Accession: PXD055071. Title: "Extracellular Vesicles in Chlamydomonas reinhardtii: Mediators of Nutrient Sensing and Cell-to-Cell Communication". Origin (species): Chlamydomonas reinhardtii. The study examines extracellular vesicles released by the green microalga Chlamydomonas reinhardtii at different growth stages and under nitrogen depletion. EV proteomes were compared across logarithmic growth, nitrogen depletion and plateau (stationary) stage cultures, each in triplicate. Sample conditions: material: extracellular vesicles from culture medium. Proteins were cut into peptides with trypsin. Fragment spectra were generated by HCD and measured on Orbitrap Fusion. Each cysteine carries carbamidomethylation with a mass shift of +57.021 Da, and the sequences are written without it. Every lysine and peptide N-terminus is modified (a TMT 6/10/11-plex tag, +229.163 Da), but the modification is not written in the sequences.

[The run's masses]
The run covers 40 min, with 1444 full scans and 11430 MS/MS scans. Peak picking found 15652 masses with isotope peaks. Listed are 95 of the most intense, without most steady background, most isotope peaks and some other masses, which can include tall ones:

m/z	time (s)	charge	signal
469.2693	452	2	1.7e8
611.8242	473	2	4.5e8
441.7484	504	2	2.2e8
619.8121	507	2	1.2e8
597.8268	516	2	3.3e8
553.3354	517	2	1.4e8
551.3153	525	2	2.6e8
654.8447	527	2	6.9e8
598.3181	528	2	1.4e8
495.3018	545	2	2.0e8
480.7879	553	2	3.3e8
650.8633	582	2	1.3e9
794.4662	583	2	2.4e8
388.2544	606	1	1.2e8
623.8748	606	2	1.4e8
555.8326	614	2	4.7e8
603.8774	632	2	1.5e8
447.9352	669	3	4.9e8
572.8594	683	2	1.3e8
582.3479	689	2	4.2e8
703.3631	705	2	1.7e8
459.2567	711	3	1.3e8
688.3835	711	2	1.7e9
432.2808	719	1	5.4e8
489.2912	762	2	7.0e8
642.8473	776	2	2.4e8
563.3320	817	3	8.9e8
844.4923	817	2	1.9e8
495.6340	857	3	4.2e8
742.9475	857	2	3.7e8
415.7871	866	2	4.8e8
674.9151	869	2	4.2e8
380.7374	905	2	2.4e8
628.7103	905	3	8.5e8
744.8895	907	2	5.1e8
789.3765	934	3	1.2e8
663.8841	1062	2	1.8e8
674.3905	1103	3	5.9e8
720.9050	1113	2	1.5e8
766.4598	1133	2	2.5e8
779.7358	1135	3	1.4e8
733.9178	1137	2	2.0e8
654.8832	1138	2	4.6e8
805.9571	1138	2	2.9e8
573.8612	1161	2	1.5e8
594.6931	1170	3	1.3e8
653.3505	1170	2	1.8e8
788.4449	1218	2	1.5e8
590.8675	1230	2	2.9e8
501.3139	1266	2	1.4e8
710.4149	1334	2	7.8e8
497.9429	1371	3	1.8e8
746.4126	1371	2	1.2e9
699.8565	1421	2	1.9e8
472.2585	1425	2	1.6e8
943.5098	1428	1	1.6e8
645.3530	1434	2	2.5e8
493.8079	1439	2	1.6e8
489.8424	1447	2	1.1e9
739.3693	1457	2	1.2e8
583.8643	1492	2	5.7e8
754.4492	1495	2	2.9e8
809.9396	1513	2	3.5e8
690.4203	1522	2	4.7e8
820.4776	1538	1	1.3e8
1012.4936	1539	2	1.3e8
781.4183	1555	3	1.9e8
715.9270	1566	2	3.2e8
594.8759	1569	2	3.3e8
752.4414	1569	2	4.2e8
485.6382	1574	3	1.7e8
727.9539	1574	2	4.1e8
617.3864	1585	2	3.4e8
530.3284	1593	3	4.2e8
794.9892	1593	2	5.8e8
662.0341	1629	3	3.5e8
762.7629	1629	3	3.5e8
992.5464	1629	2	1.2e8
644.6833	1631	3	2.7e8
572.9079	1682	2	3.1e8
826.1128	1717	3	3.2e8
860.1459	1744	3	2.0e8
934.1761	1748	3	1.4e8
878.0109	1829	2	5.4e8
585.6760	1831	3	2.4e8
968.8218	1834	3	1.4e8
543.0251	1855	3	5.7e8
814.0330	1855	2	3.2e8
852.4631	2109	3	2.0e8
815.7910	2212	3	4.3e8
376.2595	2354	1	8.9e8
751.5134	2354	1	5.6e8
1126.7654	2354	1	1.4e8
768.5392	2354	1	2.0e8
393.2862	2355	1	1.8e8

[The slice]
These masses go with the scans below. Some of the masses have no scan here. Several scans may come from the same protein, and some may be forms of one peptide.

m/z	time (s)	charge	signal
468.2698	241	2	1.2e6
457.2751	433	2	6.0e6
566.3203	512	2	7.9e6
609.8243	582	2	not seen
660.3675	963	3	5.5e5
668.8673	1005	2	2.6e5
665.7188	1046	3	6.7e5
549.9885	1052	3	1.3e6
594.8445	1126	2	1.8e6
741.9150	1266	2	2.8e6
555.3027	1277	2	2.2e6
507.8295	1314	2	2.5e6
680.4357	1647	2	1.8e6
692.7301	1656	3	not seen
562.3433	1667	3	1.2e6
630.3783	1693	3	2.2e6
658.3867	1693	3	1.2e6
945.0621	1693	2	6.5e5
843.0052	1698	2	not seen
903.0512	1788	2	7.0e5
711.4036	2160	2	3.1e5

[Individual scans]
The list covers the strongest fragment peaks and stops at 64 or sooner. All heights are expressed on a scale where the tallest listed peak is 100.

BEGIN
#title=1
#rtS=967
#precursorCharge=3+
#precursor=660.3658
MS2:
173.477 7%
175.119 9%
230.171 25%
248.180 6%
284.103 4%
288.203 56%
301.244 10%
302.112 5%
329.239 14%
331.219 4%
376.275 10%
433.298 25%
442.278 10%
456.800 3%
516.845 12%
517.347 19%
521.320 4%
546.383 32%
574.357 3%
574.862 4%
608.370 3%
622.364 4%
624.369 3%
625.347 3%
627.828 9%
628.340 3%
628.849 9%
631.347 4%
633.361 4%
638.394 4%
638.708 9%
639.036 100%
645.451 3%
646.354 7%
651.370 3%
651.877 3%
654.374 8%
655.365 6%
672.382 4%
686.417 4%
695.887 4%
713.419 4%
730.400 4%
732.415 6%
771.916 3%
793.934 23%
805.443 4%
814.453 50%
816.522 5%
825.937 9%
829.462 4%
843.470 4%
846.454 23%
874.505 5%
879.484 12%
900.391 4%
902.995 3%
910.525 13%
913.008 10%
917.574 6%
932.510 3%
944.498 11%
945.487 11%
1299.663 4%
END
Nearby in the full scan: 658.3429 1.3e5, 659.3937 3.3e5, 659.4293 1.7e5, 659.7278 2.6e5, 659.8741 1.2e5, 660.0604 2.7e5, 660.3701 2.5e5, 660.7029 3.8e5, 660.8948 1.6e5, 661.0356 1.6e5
Peak identities: y1+ = 175.12, whole tag = 230.17, y2+ = 288.20, a1+ = 301.24, b1+ = 329.24, b4++ = 456.80, b5++ = 521.32, b7++ = 622.36, precursor-CH4SO+++ = 639.04, b8++ = 695.89, y12-CH4SO++ = 793.93, int. PKEET = 814.45, y12++ = 825.94, b11++ = 846.45, b12++ = 903.00
Likeliest peptide: VPKEETTM(+15.99)VSDLR
ID confidence: 0.95
Protein: Dynein gamma chain, flagellar outer arm (ODA2, Q39575)

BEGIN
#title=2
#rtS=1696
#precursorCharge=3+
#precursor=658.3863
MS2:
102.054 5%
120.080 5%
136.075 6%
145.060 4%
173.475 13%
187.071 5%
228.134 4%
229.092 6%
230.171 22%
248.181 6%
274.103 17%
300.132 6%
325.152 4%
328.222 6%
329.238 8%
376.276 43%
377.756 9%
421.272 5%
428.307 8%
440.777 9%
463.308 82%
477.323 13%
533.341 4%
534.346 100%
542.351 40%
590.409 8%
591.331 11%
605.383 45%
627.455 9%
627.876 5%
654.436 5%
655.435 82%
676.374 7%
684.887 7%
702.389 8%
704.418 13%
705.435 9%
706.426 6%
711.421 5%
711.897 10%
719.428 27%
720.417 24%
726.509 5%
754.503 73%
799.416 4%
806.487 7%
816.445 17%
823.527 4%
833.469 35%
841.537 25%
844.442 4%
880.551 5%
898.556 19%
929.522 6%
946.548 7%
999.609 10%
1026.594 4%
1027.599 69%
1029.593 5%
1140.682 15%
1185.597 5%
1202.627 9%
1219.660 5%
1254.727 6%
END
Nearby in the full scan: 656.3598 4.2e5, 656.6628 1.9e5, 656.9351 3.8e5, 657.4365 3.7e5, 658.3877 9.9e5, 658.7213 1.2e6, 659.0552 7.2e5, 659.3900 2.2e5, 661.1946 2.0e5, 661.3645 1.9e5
Peak identities: imm(E) = 102.05, int. SG = 145.06, int. GE = 187.07, int. NI = 228.13, int. NN = 229.09, whole tag = 230.17, int. SGE = 274.10, int. NNA = 300.13, b1+ = 329.24, y1+ = 376.28, b2+ = 428.31, y2+ = 463.31, y3+ = 534.35, b3+ = 542.35, y4+ = 605.38, b4+ = 655.44, y5+ = 719.43, a5+ = 726.51, b5+ = 754.50, y6-NH3+ = 816.45, b6-H2O+ = 823.53, y6+ = 833.47, b6+ = 841.54, b7-H2O+ = 880.55, b7+ = 898.56, y7-NH3+ = 929.52, y7+ = 946.55, a8+ = 999.61, b8+ = 1027.60, b9+ = 1140.68, y10-NH3+ = 1202.63, y10+ = 1219.66, b10+ = 1254.73
Likeliest peptide: VVNIVSGELNNAASK
ID confidence: 0.99
Protein: serine--tRNA ligase (CHLRE_03g189400v5, A8IRT6)

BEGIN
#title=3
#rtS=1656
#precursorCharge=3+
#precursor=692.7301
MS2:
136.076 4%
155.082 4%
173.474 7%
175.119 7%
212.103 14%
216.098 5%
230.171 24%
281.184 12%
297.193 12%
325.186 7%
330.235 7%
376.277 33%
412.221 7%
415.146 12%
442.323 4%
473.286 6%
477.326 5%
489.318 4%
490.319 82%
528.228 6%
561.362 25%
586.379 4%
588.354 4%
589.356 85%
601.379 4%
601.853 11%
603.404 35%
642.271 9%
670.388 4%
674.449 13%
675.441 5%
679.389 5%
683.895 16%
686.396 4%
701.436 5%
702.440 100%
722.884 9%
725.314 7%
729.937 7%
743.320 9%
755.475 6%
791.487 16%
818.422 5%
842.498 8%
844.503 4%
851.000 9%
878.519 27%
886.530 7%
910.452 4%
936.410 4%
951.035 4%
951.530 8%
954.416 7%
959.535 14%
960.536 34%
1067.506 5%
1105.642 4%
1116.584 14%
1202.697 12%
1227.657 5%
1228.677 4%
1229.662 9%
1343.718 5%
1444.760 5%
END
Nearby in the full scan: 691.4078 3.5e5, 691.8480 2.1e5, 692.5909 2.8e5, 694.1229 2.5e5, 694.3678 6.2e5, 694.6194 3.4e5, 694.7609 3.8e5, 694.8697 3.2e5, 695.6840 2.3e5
Peak identities: y1+ = 175.12, whole tag = 230.17, b7++ = 601.38, precursor-H2O+++ = 686.40, b9++ = 729.94, b11-NH3++ = 842.50, b6+ = 844.50, b11++ = 851.00, b12++ = 886.53, b13++ = 951.04, b13++ isotope = 951.53
Likeliest peptide: AEISTLKQEIEAER isolated at M+1
ID confidence: 0.30
Protein: Bardet-biedl syndrome 7 protein (CHLRE_01g043750v5, A0A2K3E7K9), if the peptide is right

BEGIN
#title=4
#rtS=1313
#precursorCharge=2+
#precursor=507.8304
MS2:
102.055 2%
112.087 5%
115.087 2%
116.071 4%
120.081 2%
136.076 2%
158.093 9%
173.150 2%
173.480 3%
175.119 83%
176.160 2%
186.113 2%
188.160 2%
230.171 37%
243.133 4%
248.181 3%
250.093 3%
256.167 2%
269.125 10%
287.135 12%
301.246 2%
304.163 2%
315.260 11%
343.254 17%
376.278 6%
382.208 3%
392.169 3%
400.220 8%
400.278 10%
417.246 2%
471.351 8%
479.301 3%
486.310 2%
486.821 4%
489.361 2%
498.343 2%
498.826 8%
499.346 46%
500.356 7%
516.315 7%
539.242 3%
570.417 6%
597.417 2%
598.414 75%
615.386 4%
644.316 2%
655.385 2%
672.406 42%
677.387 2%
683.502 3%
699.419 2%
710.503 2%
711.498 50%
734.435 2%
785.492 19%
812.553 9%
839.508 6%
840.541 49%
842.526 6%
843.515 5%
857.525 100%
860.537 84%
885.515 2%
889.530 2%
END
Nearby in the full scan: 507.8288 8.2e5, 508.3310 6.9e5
Peak identities: imm(E) = 102.06, imm(R-NH3) = 112.09, y1-NH3+ = 158.09, y1+ = 175.12, whole tag = 230.17, int. LE = 243.13, int. GVV = 256.17, y2-NH3+ = 287.14, y2+ = 304.16, a1+ = 315.26, b1+ = 343.25, y3-NH3+ = 400.22, b2+ = 400.28, y3+ = 417.25, a3+ = 471.35, precursor-H2O++ = 498.83, b3+ = 499.35, y4+ = 516.32, a4+ = 570.42, b4+ = 598.41, y5+ = 615.39, y6-NH3+ = 655.39, y6+ = 672.41, a5+ = 683.50, b5+ = 711.50, b6+ = 840.54
Likeliest peptide: LGVVLER
ID confidence: 0.99
Protein: 2-oxoadipate dioxygenase/decarboxylase (CHLRE_07g342800v5, A0A2K3DKL5)

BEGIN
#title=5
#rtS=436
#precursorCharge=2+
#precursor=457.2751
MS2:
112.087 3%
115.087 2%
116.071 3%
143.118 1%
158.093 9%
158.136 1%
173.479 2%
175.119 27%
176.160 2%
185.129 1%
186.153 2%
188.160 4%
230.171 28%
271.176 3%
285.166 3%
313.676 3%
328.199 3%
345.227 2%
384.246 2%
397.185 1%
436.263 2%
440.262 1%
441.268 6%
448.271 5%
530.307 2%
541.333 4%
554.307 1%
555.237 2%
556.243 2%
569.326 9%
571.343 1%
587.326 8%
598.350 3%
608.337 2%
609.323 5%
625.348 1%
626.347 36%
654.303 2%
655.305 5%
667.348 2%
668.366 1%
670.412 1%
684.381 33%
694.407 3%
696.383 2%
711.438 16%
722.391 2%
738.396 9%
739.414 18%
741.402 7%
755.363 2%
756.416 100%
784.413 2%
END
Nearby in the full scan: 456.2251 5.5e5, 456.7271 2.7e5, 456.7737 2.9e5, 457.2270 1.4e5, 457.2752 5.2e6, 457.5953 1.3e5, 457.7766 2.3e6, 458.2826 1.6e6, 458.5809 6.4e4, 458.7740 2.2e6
Peak identities: imm(R-NH3) = 112.09, y1-NH3+ = 158.09, y1+ = 175.12, whole tag = 230.17, y2-NH3+ = 271.18, y3-NH3+ = 328.20, y3+ = 345.23, b2+ = 384.25, b3+ = 441.27, precursor-H2O++ = 448.27, y5+ = 530.31, a4+ = 541.33, b4+ = 569.33, y6+ = 587.33, a5+ = 598.35, b5-H2O+ = 608.34, b5-NH3+ = 609.32, b5+ = 626.35
Likeliest peptide: PGGQGLR
ID confidence: 0.90
Protein: Ribosomal protein L21 (CHLRE_06g278135v5, A0A2K3DNY1)

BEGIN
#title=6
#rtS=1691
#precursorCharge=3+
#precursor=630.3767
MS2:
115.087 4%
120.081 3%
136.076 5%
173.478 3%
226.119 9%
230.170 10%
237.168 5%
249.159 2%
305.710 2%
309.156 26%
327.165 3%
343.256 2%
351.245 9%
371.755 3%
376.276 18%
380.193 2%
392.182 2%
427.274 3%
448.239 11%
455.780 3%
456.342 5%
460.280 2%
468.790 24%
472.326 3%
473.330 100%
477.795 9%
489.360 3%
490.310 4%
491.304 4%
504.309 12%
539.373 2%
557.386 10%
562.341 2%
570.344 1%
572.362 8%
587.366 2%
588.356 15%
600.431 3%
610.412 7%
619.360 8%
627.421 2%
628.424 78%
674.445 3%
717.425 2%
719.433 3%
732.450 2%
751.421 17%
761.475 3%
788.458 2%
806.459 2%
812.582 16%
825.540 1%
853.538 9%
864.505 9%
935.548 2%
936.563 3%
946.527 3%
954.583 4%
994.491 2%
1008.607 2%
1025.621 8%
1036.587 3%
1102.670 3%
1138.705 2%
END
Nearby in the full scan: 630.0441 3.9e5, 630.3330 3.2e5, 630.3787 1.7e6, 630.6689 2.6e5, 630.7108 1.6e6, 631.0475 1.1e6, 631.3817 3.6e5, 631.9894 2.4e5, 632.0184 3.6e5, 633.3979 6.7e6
Peak identities: imm(Y) = 136.08, int. PQ = 226.12, whole tag = 230.17, y2++ = 237.17, int. PQT-H2O = 309.16, int. PQT = 327.17, b1+ = 343.26, y1+ = 376.28, int. LYD = 392.18, b2+ = 456.34, y2+ = 473.33, b3-H2O+ = 539.37, b3+ = 557.39, y3-H2O+ = 570.34, y3+ = 588.36, a4+ = 600.43, b4-H2O+ = 610.41, b4+ = 628.42, y4+ = 751.42, a6+ = 825.54, b6+ = 853.54, y5+ = 864.51, y6+ = 935.55, b7+ = 954.58, b8+ = 1025.62, y7+ = 1036.59, b9+ = 1138.71
Likeliest peptide: LITAPQTALYDPK
ID confidence: 0.99
Protein: MHD2 domain-containing protein (CHLRE_11g467500v5, A0A2K3D823)

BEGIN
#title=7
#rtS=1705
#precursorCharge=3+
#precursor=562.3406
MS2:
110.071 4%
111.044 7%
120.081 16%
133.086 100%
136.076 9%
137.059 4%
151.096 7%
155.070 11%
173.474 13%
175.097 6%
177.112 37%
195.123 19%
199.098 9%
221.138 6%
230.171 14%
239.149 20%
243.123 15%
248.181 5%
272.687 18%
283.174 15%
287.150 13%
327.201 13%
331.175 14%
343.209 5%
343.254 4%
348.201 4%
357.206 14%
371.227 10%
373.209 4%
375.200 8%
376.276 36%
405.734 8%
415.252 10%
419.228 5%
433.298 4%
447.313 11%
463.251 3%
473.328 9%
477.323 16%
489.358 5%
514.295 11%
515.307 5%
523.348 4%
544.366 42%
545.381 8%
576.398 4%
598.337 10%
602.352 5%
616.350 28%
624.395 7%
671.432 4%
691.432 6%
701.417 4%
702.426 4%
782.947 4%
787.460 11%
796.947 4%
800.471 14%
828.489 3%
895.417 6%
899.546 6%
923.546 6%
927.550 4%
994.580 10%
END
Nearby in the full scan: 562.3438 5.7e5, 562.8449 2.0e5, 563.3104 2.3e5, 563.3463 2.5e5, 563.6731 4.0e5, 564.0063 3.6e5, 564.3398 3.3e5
Peak identities: imm(F) = 120.08, whole tag = 230.17, y3++ = 272.69, y1+ = 376.28, y2+ = 447.31, b3+ = 515.31, y3+ = 544.37, b4-H2O+ = 598.34, b4+ = 616.35, y4+ = 691.43, b7+ = 923.55, b8+ = 994.58
Likeliest peptide: VADTPPLAFPAK
ID confidence: 0.99
Protein: 2-oxoadipate dioxygenase/decarboxylase (CHLRE_07g342800v5, A0A2K3DKL5)

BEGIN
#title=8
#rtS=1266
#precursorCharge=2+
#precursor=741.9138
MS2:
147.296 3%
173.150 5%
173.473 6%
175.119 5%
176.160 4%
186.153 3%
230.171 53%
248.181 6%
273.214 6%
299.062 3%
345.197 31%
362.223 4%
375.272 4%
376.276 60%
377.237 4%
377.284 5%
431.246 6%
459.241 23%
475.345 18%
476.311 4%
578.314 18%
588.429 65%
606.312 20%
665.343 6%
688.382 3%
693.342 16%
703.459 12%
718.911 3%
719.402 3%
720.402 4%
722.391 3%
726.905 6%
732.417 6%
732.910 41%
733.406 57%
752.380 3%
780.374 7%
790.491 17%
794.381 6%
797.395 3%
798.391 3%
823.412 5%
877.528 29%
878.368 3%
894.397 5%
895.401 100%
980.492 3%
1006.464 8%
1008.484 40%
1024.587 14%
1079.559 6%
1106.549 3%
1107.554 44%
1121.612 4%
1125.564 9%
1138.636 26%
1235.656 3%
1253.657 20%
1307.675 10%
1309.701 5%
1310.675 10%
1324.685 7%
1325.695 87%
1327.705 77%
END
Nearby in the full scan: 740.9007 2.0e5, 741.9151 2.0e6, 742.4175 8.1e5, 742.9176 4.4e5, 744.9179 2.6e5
Peak identities: whole tag = 230.17, b1+ = 345.20, y1+ = 376.28, a2+ = 431.25, b2+ = 459.24, y2+ = 475.35, a3+ = 578.31, y3+ = 588.43, b3+ = 606.31, a4+ = 665.34, b4+ = 693.34, y4+ = 703.46, precursor-H2O++ = 732.91, precursor-NH3++ = 733.41, a5+ = 752.38, b5+ = 780.37, y5+ = 790.49, y6+ = 877.53, b6-NH3+ = 878.37, b6+ = 895.40, a7+ = 980.49, b7+ = 1008.48, y7+ = 1024.59, a8+ = 1079.56, b8+ = 1107.55, y8-NH3+ = 1121.61, y8+ = 1138.64
Likeliest peptide: DNFSSDLVK
ID confidence: 0.99
Protein: Dynein gamma chain, flagellar outer arm (ODA2, Q39575)

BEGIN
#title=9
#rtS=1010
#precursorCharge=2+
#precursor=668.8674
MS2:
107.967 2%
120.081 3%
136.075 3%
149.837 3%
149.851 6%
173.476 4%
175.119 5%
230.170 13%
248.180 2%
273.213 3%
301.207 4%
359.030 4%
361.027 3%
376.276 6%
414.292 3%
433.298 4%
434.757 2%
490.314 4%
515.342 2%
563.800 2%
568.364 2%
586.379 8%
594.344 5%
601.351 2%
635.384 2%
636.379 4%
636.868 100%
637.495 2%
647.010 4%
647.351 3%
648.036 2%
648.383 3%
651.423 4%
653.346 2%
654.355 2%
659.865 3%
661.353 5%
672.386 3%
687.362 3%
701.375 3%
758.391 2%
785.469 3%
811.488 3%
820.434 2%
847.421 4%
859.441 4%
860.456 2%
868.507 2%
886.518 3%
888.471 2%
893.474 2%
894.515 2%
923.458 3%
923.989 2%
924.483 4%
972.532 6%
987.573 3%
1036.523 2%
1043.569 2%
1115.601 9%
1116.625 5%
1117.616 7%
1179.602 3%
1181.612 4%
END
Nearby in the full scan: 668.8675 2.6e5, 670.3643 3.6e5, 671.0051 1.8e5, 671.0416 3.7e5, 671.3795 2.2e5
Peak identities: imm(F) = 120.08, y1+ = 175.12, whole tag = 230.17, a1+ = 273.21, b1+ = 301.21, b2+ = 414.29, b3+ = 515.34, b4-H2O+ = 568.36, b4+ = 586.38, precursor-CH4SO++ = 636.87, precursor-H2O++ = 659.87, y6-CH4SO+ = 687.36, y7-CH4SO+ = 758.39, b6+ = 811.49, y8-CH4SO+ = 859.44, y9-CH4SO+ = 972.53, y9+ = 1036.52
Likeliest peptide: AITAPQM(+15.99)FGR
ID confidence: 0.70
Protein: Dynein gamma chain, flagellar outer arm (ODA2, Q39575), if the peptide is right

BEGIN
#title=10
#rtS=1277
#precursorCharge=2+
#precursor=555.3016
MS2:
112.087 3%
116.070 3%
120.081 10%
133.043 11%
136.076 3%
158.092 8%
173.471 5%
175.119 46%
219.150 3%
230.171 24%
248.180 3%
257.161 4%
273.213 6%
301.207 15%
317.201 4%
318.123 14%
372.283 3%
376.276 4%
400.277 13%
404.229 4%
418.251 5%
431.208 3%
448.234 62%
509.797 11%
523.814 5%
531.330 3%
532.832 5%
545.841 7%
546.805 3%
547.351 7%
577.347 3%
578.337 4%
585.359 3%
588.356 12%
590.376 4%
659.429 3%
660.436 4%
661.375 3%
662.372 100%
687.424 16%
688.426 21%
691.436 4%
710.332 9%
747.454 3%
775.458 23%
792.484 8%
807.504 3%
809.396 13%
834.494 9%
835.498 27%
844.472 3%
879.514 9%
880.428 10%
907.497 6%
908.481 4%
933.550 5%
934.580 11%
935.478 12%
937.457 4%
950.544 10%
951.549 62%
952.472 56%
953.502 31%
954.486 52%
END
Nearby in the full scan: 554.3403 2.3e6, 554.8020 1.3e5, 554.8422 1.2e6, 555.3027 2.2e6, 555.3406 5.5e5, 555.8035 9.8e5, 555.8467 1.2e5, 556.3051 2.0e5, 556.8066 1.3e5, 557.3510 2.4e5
Peak identities: imm(R-NH3) = 112.09, imm(F) = 120.08, imm(C(cam)) = 133.04, y1-NH3+ = 158.09, y1+ = 175.12, whole tag = 230.17, a1+ = 273.21, b1+ = 301.21, y2-NH3+ = 318.12, a2+ = 372.28, b2+ = 400.28, y3-NH3+ = 431.21, y3+ = 448.23, b3+ = 547.35, b4+ = 662.37, y5+ = 710.33, b5+ = 775.46, y6+ = 809.40, a6+ = 907.50, b6+ = 935.48
Likeliest peptide: AVFDLCR
ID confidence: 0.99
Protein: Dynein gamma chain, flagellar outer arm (ODA2, Q39575)

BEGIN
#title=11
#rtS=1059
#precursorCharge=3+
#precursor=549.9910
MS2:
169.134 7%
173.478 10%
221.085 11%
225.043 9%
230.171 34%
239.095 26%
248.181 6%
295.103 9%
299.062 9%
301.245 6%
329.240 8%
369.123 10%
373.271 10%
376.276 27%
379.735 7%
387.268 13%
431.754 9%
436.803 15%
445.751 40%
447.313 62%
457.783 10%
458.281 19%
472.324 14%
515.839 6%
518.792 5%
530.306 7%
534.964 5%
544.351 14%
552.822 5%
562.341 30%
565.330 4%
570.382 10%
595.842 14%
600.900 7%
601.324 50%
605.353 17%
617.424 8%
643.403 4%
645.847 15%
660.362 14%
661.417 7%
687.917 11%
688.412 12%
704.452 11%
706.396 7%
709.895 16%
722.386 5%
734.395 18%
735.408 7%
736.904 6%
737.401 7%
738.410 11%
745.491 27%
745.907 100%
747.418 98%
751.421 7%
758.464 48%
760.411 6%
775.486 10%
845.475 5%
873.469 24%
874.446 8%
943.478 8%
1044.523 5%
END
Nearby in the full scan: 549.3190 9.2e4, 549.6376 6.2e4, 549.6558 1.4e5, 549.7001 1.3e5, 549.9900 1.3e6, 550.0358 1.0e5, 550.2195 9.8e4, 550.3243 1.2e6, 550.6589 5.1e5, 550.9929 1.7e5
Peak identities: whole tag = 230.17, a1+ = 301.25, b1+ = 329.24, y1+ = 376.28, y5++ = 379.74, b5++ = 445.75, y2+ = 447.31, y6++ = 457.78, b2+ = 458.28, y3+ = 562.34, y8++ = 595.84, b8++ = 601.32, b3+ = 605.35, y4-H2O+ = 643.40, y9++ = 660.36, y4+ = 661.42, a4+ = 706.40, b4+ = 734.40, y5+ = 758.46, b5-NH3+ = 873.47
Likeliest peptide: VEFERPVDAK
ID confidence: 0.90
Protein: Dynein gamma chain, flagellar outer arm (ODA2, Q39575)

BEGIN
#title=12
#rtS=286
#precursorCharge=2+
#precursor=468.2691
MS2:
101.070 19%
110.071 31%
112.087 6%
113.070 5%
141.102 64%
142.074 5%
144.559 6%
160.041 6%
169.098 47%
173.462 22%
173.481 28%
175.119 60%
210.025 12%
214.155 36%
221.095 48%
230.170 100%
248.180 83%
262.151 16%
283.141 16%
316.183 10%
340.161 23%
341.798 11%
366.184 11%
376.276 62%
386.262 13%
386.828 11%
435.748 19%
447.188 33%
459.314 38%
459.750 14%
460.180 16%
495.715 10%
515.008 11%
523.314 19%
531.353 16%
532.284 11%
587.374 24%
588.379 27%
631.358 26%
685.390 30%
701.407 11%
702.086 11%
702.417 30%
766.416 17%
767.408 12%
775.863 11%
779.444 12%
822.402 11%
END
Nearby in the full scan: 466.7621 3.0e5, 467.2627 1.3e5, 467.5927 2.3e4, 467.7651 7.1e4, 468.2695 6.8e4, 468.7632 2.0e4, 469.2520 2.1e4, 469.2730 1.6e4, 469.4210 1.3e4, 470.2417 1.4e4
Peak identities: no ion series assigned
Likeliest peptide: no confident match

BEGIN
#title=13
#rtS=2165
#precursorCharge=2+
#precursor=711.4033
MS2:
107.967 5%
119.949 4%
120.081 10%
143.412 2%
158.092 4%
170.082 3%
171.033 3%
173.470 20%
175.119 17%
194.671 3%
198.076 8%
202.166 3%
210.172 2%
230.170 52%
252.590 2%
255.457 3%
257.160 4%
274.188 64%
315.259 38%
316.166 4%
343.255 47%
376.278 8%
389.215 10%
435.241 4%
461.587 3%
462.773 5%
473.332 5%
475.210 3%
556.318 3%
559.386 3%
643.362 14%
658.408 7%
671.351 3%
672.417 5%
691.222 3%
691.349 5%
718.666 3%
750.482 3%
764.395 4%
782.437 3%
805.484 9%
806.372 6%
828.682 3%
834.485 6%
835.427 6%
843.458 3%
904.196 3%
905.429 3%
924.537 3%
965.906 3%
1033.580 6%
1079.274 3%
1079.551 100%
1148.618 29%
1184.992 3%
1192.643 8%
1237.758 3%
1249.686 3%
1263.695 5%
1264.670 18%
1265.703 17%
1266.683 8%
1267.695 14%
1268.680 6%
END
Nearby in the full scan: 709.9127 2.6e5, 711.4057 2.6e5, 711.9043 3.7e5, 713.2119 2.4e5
Peak identities: imm(F) = 120.08, y1-NH3+ = 158.09, y1+ = 175.12, whole tag = 230.17, y2-NH3+ = 257.16, y2+ = 274.19, a1+ = 315.26, int. PFA = 316.17, b1+ = 343.26, y3+ = 389.22, a3+ = 559.39, b4+ = 658.41, int. PFAFLD = 691.35, y6+ = 764.40, b5+ = 805.48, y7+ = 835.43, y9+ = 1079.55, b8+ = 1148.62
Likeliest peptide: IPFAFLDDVR
ID confidence: 0.99
Protein: R-SNARE protein, VAMP71-family (CHLRE_06g278172v5, A0A2K3DP36)

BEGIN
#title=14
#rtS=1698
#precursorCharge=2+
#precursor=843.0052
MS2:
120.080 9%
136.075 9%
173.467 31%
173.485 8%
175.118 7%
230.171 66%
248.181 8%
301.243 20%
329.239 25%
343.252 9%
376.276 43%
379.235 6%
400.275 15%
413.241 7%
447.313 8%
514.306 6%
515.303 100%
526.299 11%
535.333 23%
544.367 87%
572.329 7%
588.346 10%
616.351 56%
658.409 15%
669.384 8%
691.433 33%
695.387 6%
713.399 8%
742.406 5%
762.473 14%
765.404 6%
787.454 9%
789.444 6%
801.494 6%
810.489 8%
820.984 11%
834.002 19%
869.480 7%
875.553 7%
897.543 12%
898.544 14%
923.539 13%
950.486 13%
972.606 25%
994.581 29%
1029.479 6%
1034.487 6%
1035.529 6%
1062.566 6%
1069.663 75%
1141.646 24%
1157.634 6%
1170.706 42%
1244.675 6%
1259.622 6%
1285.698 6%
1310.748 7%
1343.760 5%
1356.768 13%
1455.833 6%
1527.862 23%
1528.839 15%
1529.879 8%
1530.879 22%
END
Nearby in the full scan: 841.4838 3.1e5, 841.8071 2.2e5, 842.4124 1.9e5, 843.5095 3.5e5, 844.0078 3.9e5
Same neutral mass as scan 7, in a different charge state and at about the same time. The peaks in common include scan 7's b3+, b4+, b7+, b8+, y1+, y2+, y3+ and y4+.
Peak identities: imm(F) = 120.08, whole tag = 230.17, a1+ = 301.24, b1+ = 329.24, y1+ = 376.28, int. PPLA = 379.24, b2+ = 400.28, y2+ = 447.31, b3+ = 515.30, int. PPLAF = 526.30, y8++ = 535.33, y3+ = 544.37, b4+ = 616.35, y4+ = 691.43, b5-H2O+ = 695.39, b5+ = 713.40, y5+ = 762.47, precursor-H2O++ = 834.00, y6+ = 875.55, b7+ = 923.54, y7+ = 972.61, b8+ = 994.58, y8+ = 1069.66, b9+ = 1141.65, y9+ = 1170.71, y11+ = 1356.77
Likeliest peptide: VADTPPLAFPAK
ID confidence: 0.99
Protein: 2-oxoadipate dioxygenase/decarboxylase (CHLRE_07g342800v5, A0A2K3DKL5)

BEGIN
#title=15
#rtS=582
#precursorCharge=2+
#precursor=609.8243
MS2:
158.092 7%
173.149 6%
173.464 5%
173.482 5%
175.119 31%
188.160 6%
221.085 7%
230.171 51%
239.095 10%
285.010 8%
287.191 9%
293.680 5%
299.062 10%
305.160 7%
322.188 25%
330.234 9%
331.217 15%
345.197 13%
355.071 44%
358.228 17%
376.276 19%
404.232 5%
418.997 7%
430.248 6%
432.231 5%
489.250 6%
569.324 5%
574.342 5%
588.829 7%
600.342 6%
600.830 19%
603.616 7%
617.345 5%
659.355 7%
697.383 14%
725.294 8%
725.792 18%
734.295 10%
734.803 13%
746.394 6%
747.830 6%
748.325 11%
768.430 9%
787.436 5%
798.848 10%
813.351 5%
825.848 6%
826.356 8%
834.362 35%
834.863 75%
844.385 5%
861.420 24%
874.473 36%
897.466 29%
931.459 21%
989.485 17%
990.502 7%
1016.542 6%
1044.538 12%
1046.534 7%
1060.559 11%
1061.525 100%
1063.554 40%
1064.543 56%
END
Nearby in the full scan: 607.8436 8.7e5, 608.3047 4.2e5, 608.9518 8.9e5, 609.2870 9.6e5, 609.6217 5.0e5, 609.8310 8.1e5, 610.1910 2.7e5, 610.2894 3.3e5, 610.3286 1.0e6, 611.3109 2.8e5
Peak identities: y1-NH3+ = 158.09, y1+ = 175.12, whole tag = 230.17, b1+ = 287.19, y2-NH3+ = 305.16, y2+ = 322.19, a2+ = 330.23, b2+ = 358.23, b5+ = 569.32, precursor-H2O++ = 600.83, b6+ = 697.38, b7+ = 768.43, y8-NH3+ = 844.39, y8+ = 861.42, b8+ = 897.47, a9+ = 1016.54, b9+ = 1044.54
Likeliest peptide: GAPGGQAEFR
ID confidence: 0.90
Protein: Core Histone H2A/H2B/H3 domain-containing protein (CHLRE_03g197050v5, A0A2K3DYP5)

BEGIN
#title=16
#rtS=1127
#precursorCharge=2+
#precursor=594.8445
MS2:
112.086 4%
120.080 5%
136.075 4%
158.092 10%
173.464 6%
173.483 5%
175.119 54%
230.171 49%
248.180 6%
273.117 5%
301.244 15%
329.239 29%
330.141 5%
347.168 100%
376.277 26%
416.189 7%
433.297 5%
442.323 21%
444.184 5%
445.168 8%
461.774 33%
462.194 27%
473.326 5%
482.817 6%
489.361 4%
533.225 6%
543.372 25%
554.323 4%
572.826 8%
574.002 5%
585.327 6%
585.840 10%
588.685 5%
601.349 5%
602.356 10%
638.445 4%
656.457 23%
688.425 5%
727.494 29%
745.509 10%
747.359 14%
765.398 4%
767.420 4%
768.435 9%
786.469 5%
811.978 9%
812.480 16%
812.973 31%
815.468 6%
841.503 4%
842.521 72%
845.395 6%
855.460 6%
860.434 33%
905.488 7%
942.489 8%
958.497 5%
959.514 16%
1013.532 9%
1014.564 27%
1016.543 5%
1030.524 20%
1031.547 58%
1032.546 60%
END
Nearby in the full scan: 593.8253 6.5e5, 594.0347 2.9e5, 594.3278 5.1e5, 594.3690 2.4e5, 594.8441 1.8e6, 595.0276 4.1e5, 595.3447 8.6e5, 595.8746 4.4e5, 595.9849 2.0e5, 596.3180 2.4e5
Peak identities: imm(R-NH3) = 112.09, y1-NH3+ = 158.09, y1+ = 175.12, whole tag = 230.17, y2-NH3+ = 273.12, a1+ = 301.24, b1+ = 329.24, y3-NH3+ = 330.14, y3+ = 347.17, b2+ = 442.32, y4-H2O+ = 444.18, y4-NH3+ = 445.17, y4+ = 462.19, b3+ = 543.37, precursor-H2O++ = 585.84, b4-H2O+ = 638.45, b4+ = 656.46, b5+ = 727.49, y7+ = 747.36, b6+ = 842.52, b8+ = 1014.56
Likeliest peptide: VLTLAN(+0.98)GDR
ID confidence: 0.99
Protein: Dynein gamma chain, flagellar outer arm (ODA2, Q39575)

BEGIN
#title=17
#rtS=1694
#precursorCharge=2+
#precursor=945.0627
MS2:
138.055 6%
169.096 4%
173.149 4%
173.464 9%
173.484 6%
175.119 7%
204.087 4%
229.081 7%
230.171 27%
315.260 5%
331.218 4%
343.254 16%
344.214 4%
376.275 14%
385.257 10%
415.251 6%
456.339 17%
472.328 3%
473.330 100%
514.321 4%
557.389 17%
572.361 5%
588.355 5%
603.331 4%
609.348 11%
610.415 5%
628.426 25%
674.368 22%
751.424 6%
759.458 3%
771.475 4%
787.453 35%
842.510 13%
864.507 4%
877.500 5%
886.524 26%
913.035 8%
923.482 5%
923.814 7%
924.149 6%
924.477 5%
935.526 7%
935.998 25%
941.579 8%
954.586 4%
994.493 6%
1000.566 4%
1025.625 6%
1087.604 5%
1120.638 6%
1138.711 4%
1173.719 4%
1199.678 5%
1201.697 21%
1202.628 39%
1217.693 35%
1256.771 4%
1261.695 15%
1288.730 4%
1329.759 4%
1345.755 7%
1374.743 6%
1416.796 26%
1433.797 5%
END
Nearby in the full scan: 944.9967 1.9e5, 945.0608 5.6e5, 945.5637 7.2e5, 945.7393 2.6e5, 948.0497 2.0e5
The same neutral mass as scan 6, in a different charge state and at about the same time. The peaks in common include scan 6's b7+, b8+, b9+, y1+, y2+, y3+, y4+ and y5+.
Peak identities: whole tag = 230.17, a1+ = 315.26, b1+ = 343.25, y1+ = 376.28, b2+ = 456.34, y2+ = 473.33, b3+ = 557.39, y3+ = 588.36, b4-H2O+ = 610.42, b4+ = 628.43, y4+ = 751.42, y5+ = 864.51, y6+ = 935.53, b7+ = 954.59, b8+ = 1025.63, b9+ = 1138.71, y9+ = 1261.70, b11+ = 1416.80, y11+ = 1433.80
Likeliest peptide: LITAPQTALYDPK
ID confidence: 0.99
Protein: MHD2 domain-containing protein (CHLRE_11g467500v5, A0A2K3D823)

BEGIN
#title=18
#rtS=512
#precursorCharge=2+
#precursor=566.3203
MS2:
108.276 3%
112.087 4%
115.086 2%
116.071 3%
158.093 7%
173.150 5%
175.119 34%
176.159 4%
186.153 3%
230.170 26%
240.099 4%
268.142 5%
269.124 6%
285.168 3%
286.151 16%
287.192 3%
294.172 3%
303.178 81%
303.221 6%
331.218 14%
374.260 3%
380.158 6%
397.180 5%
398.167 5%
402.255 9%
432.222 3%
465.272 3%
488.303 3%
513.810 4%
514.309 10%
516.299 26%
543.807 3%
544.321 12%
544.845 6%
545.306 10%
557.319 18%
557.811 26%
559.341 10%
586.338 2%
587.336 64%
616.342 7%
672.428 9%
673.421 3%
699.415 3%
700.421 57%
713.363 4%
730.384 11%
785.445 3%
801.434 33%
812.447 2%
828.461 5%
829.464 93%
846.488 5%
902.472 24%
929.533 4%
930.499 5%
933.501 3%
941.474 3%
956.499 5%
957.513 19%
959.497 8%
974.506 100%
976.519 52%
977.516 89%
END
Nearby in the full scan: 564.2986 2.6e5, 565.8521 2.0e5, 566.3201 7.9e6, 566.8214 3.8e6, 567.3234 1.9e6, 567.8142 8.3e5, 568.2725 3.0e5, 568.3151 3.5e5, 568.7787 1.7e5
Peak identities: imm(R-NH3) = 112.09, y1-NH3+ = 158.09, y1+ = 175.12, whole tag = 230.17, y2-H2O+ = 285.17, y2-NH3+ = 286.15, y2+ = 303.18, a1+ = 303.22, b1+ = 331.22, a2+ = 374.26, b2+ = 402.26, y3+ = 432.22, a3+ = 488.30, b3+ = 516.30, y4+ = 545.31, precursor-H2O++ = 557.32, precursor-NH3++ = 557.81, a4+ = 559.34, b4+ = 587.34, y5+ = 616.34, a5+ = 672.43, b5+ = 700.42, y6-NH3+ = 713.36, y6+ = 730.38, b6+ = 829.46, a7+ = 929.53, b7+ = 957.51
Likeliest peptide: TANALEQR
ID confidence: 0.98
Protein: MHD2 domain-containing protein (CHLRE_11g467500v5, A0A2K3D823)

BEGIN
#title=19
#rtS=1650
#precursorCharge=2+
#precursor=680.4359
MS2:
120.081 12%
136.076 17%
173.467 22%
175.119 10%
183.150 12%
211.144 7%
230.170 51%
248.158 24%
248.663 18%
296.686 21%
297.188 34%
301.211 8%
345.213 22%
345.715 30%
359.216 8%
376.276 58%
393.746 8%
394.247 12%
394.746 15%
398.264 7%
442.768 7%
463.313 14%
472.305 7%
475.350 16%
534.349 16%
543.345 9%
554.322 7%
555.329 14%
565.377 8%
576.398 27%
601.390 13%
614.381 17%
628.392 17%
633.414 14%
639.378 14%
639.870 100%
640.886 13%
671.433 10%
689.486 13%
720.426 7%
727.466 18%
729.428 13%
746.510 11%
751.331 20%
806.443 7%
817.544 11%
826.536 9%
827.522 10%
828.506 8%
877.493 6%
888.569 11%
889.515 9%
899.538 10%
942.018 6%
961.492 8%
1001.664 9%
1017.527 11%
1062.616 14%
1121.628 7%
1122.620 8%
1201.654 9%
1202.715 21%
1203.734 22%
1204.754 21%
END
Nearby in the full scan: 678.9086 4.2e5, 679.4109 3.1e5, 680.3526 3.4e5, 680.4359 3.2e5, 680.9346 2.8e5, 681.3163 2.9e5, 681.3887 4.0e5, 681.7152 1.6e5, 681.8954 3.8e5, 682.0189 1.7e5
Peak identities: b1+ = 359.22, y1+ = 376.28, y2+ = 463.31, b2+ = 472.31, y3+ = 534.35, b3+ = 543.35, b4+ = 614.38, y4+ = 633.41, precursor-H2O++ = 671.43, b5+ = 727.47, y5+ = 746.51, y6+ = 817.54, b6+ = 826.54, y7+ = 888.57, y8+ = 1001.66
Likeliest peptide: ELAALVASK
ID confidence: 0.99
Protein: 26S proteasome non-ATPase regulatory subunit 1 homolog (CHLRE_17g727950v5, A0A2K3CQS9)

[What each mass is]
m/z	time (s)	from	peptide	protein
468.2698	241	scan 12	no label	-
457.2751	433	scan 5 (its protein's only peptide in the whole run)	PGGQGLR	Ribosomal protein L21 (A0A2K3DNY1) (rests on one peptide)
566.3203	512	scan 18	TANALEQR	MHD2 domain-containing protein (A0A2K3D823)
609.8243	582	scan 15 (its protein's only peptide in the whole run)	GAPGGQAEFR	Core Histone H2A/H2B/H3 domain-containing protein (A0A2K3DYP5) (rests on one peptide)
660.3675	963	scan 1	VPKEETTM(+15.99)VSDLR	ODA2
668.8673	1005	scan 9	AITAPQM(+15.99)FGR (uncertain)	ODA2, if the peptide is right
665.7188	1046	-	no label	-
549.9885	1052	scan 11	VEFERPVDAK	ODA2
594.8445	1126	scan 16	VLTLAN(+0.98)GDR	ODA2
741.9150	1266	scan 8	DNFSSDLVK	ODA2
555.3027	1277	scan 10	AVFDLCR	ODA2
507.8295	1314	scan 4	LGVVLER	2-oxoadipate dioxygenase/decarboxylase (A0A2K3DKL5)
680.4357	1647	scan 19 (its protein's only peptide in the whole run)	ELAALVASK	26S proteasome non-ATPase regulatory subunit 1 homolog (A0A2K3CQS9) (rests on one peptide)
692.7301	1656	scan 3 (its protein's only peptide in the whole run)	AEISTLKQEIEAER isolated at M+1 (only a guess)	Bardet-biedl syndrome 7 protein (A0A2K3E7K9), if the peptide is right (rests on one peptide)
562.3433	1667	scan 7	VADTPPLAFPAK	2-oxoadipate dioxygenase/decarboxylase (A0A2K3DKL5)
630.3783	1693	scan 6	LITAPQTALYDPK	MHD2 domain-containing protein (A0A2K3D823)
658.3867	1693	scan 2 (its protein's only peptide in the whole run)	VVNIVSGELNNAASK	serine--tRNA ligase (A8IRT6) (rests on one peptide)
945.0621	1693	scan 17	LITAPQTALYDPK	MHD2 domain-containing protein (A0A2K3D823)
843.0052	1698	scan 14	VADTPPLAFPAK	2-oxoadipate dioxygenase/decarboxylase (A0A2K3DKL5)
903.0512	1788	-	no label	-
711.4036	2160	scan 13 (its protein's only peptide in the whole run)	IPFAFLDDVR	R-SNARE protein, VAMP71-family (A0A2K3DP36) (rests on one peptide)

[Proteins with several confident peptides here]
- Scans 1, 8, 10, 11 and 16: 5 peptides of Dynein gamma chain, flagellar outer arm (ODA2, Q39575). These scans cover residues 1131-1143, 1613-1622, 2194-2202 and 2696-2711 of its 4485 residues. Scan 9 may belong here too.
- Scans 4, 7 and 14: 2 peptides of 2-oxoadipate dioxygenase/decarboxylase (CHLRE_07g342800v5, A0A2K3DKL5). These scans cover residues 84-90 and 134-145 of its 393 residues.
- Scans 6, 17 and 18: 2 peptides of MHD2 domain-containing protein (CHLRE_11g467500v5, A0A2K3D823). These scans cover residues 31-43 and 747-754 of its 1274 residues.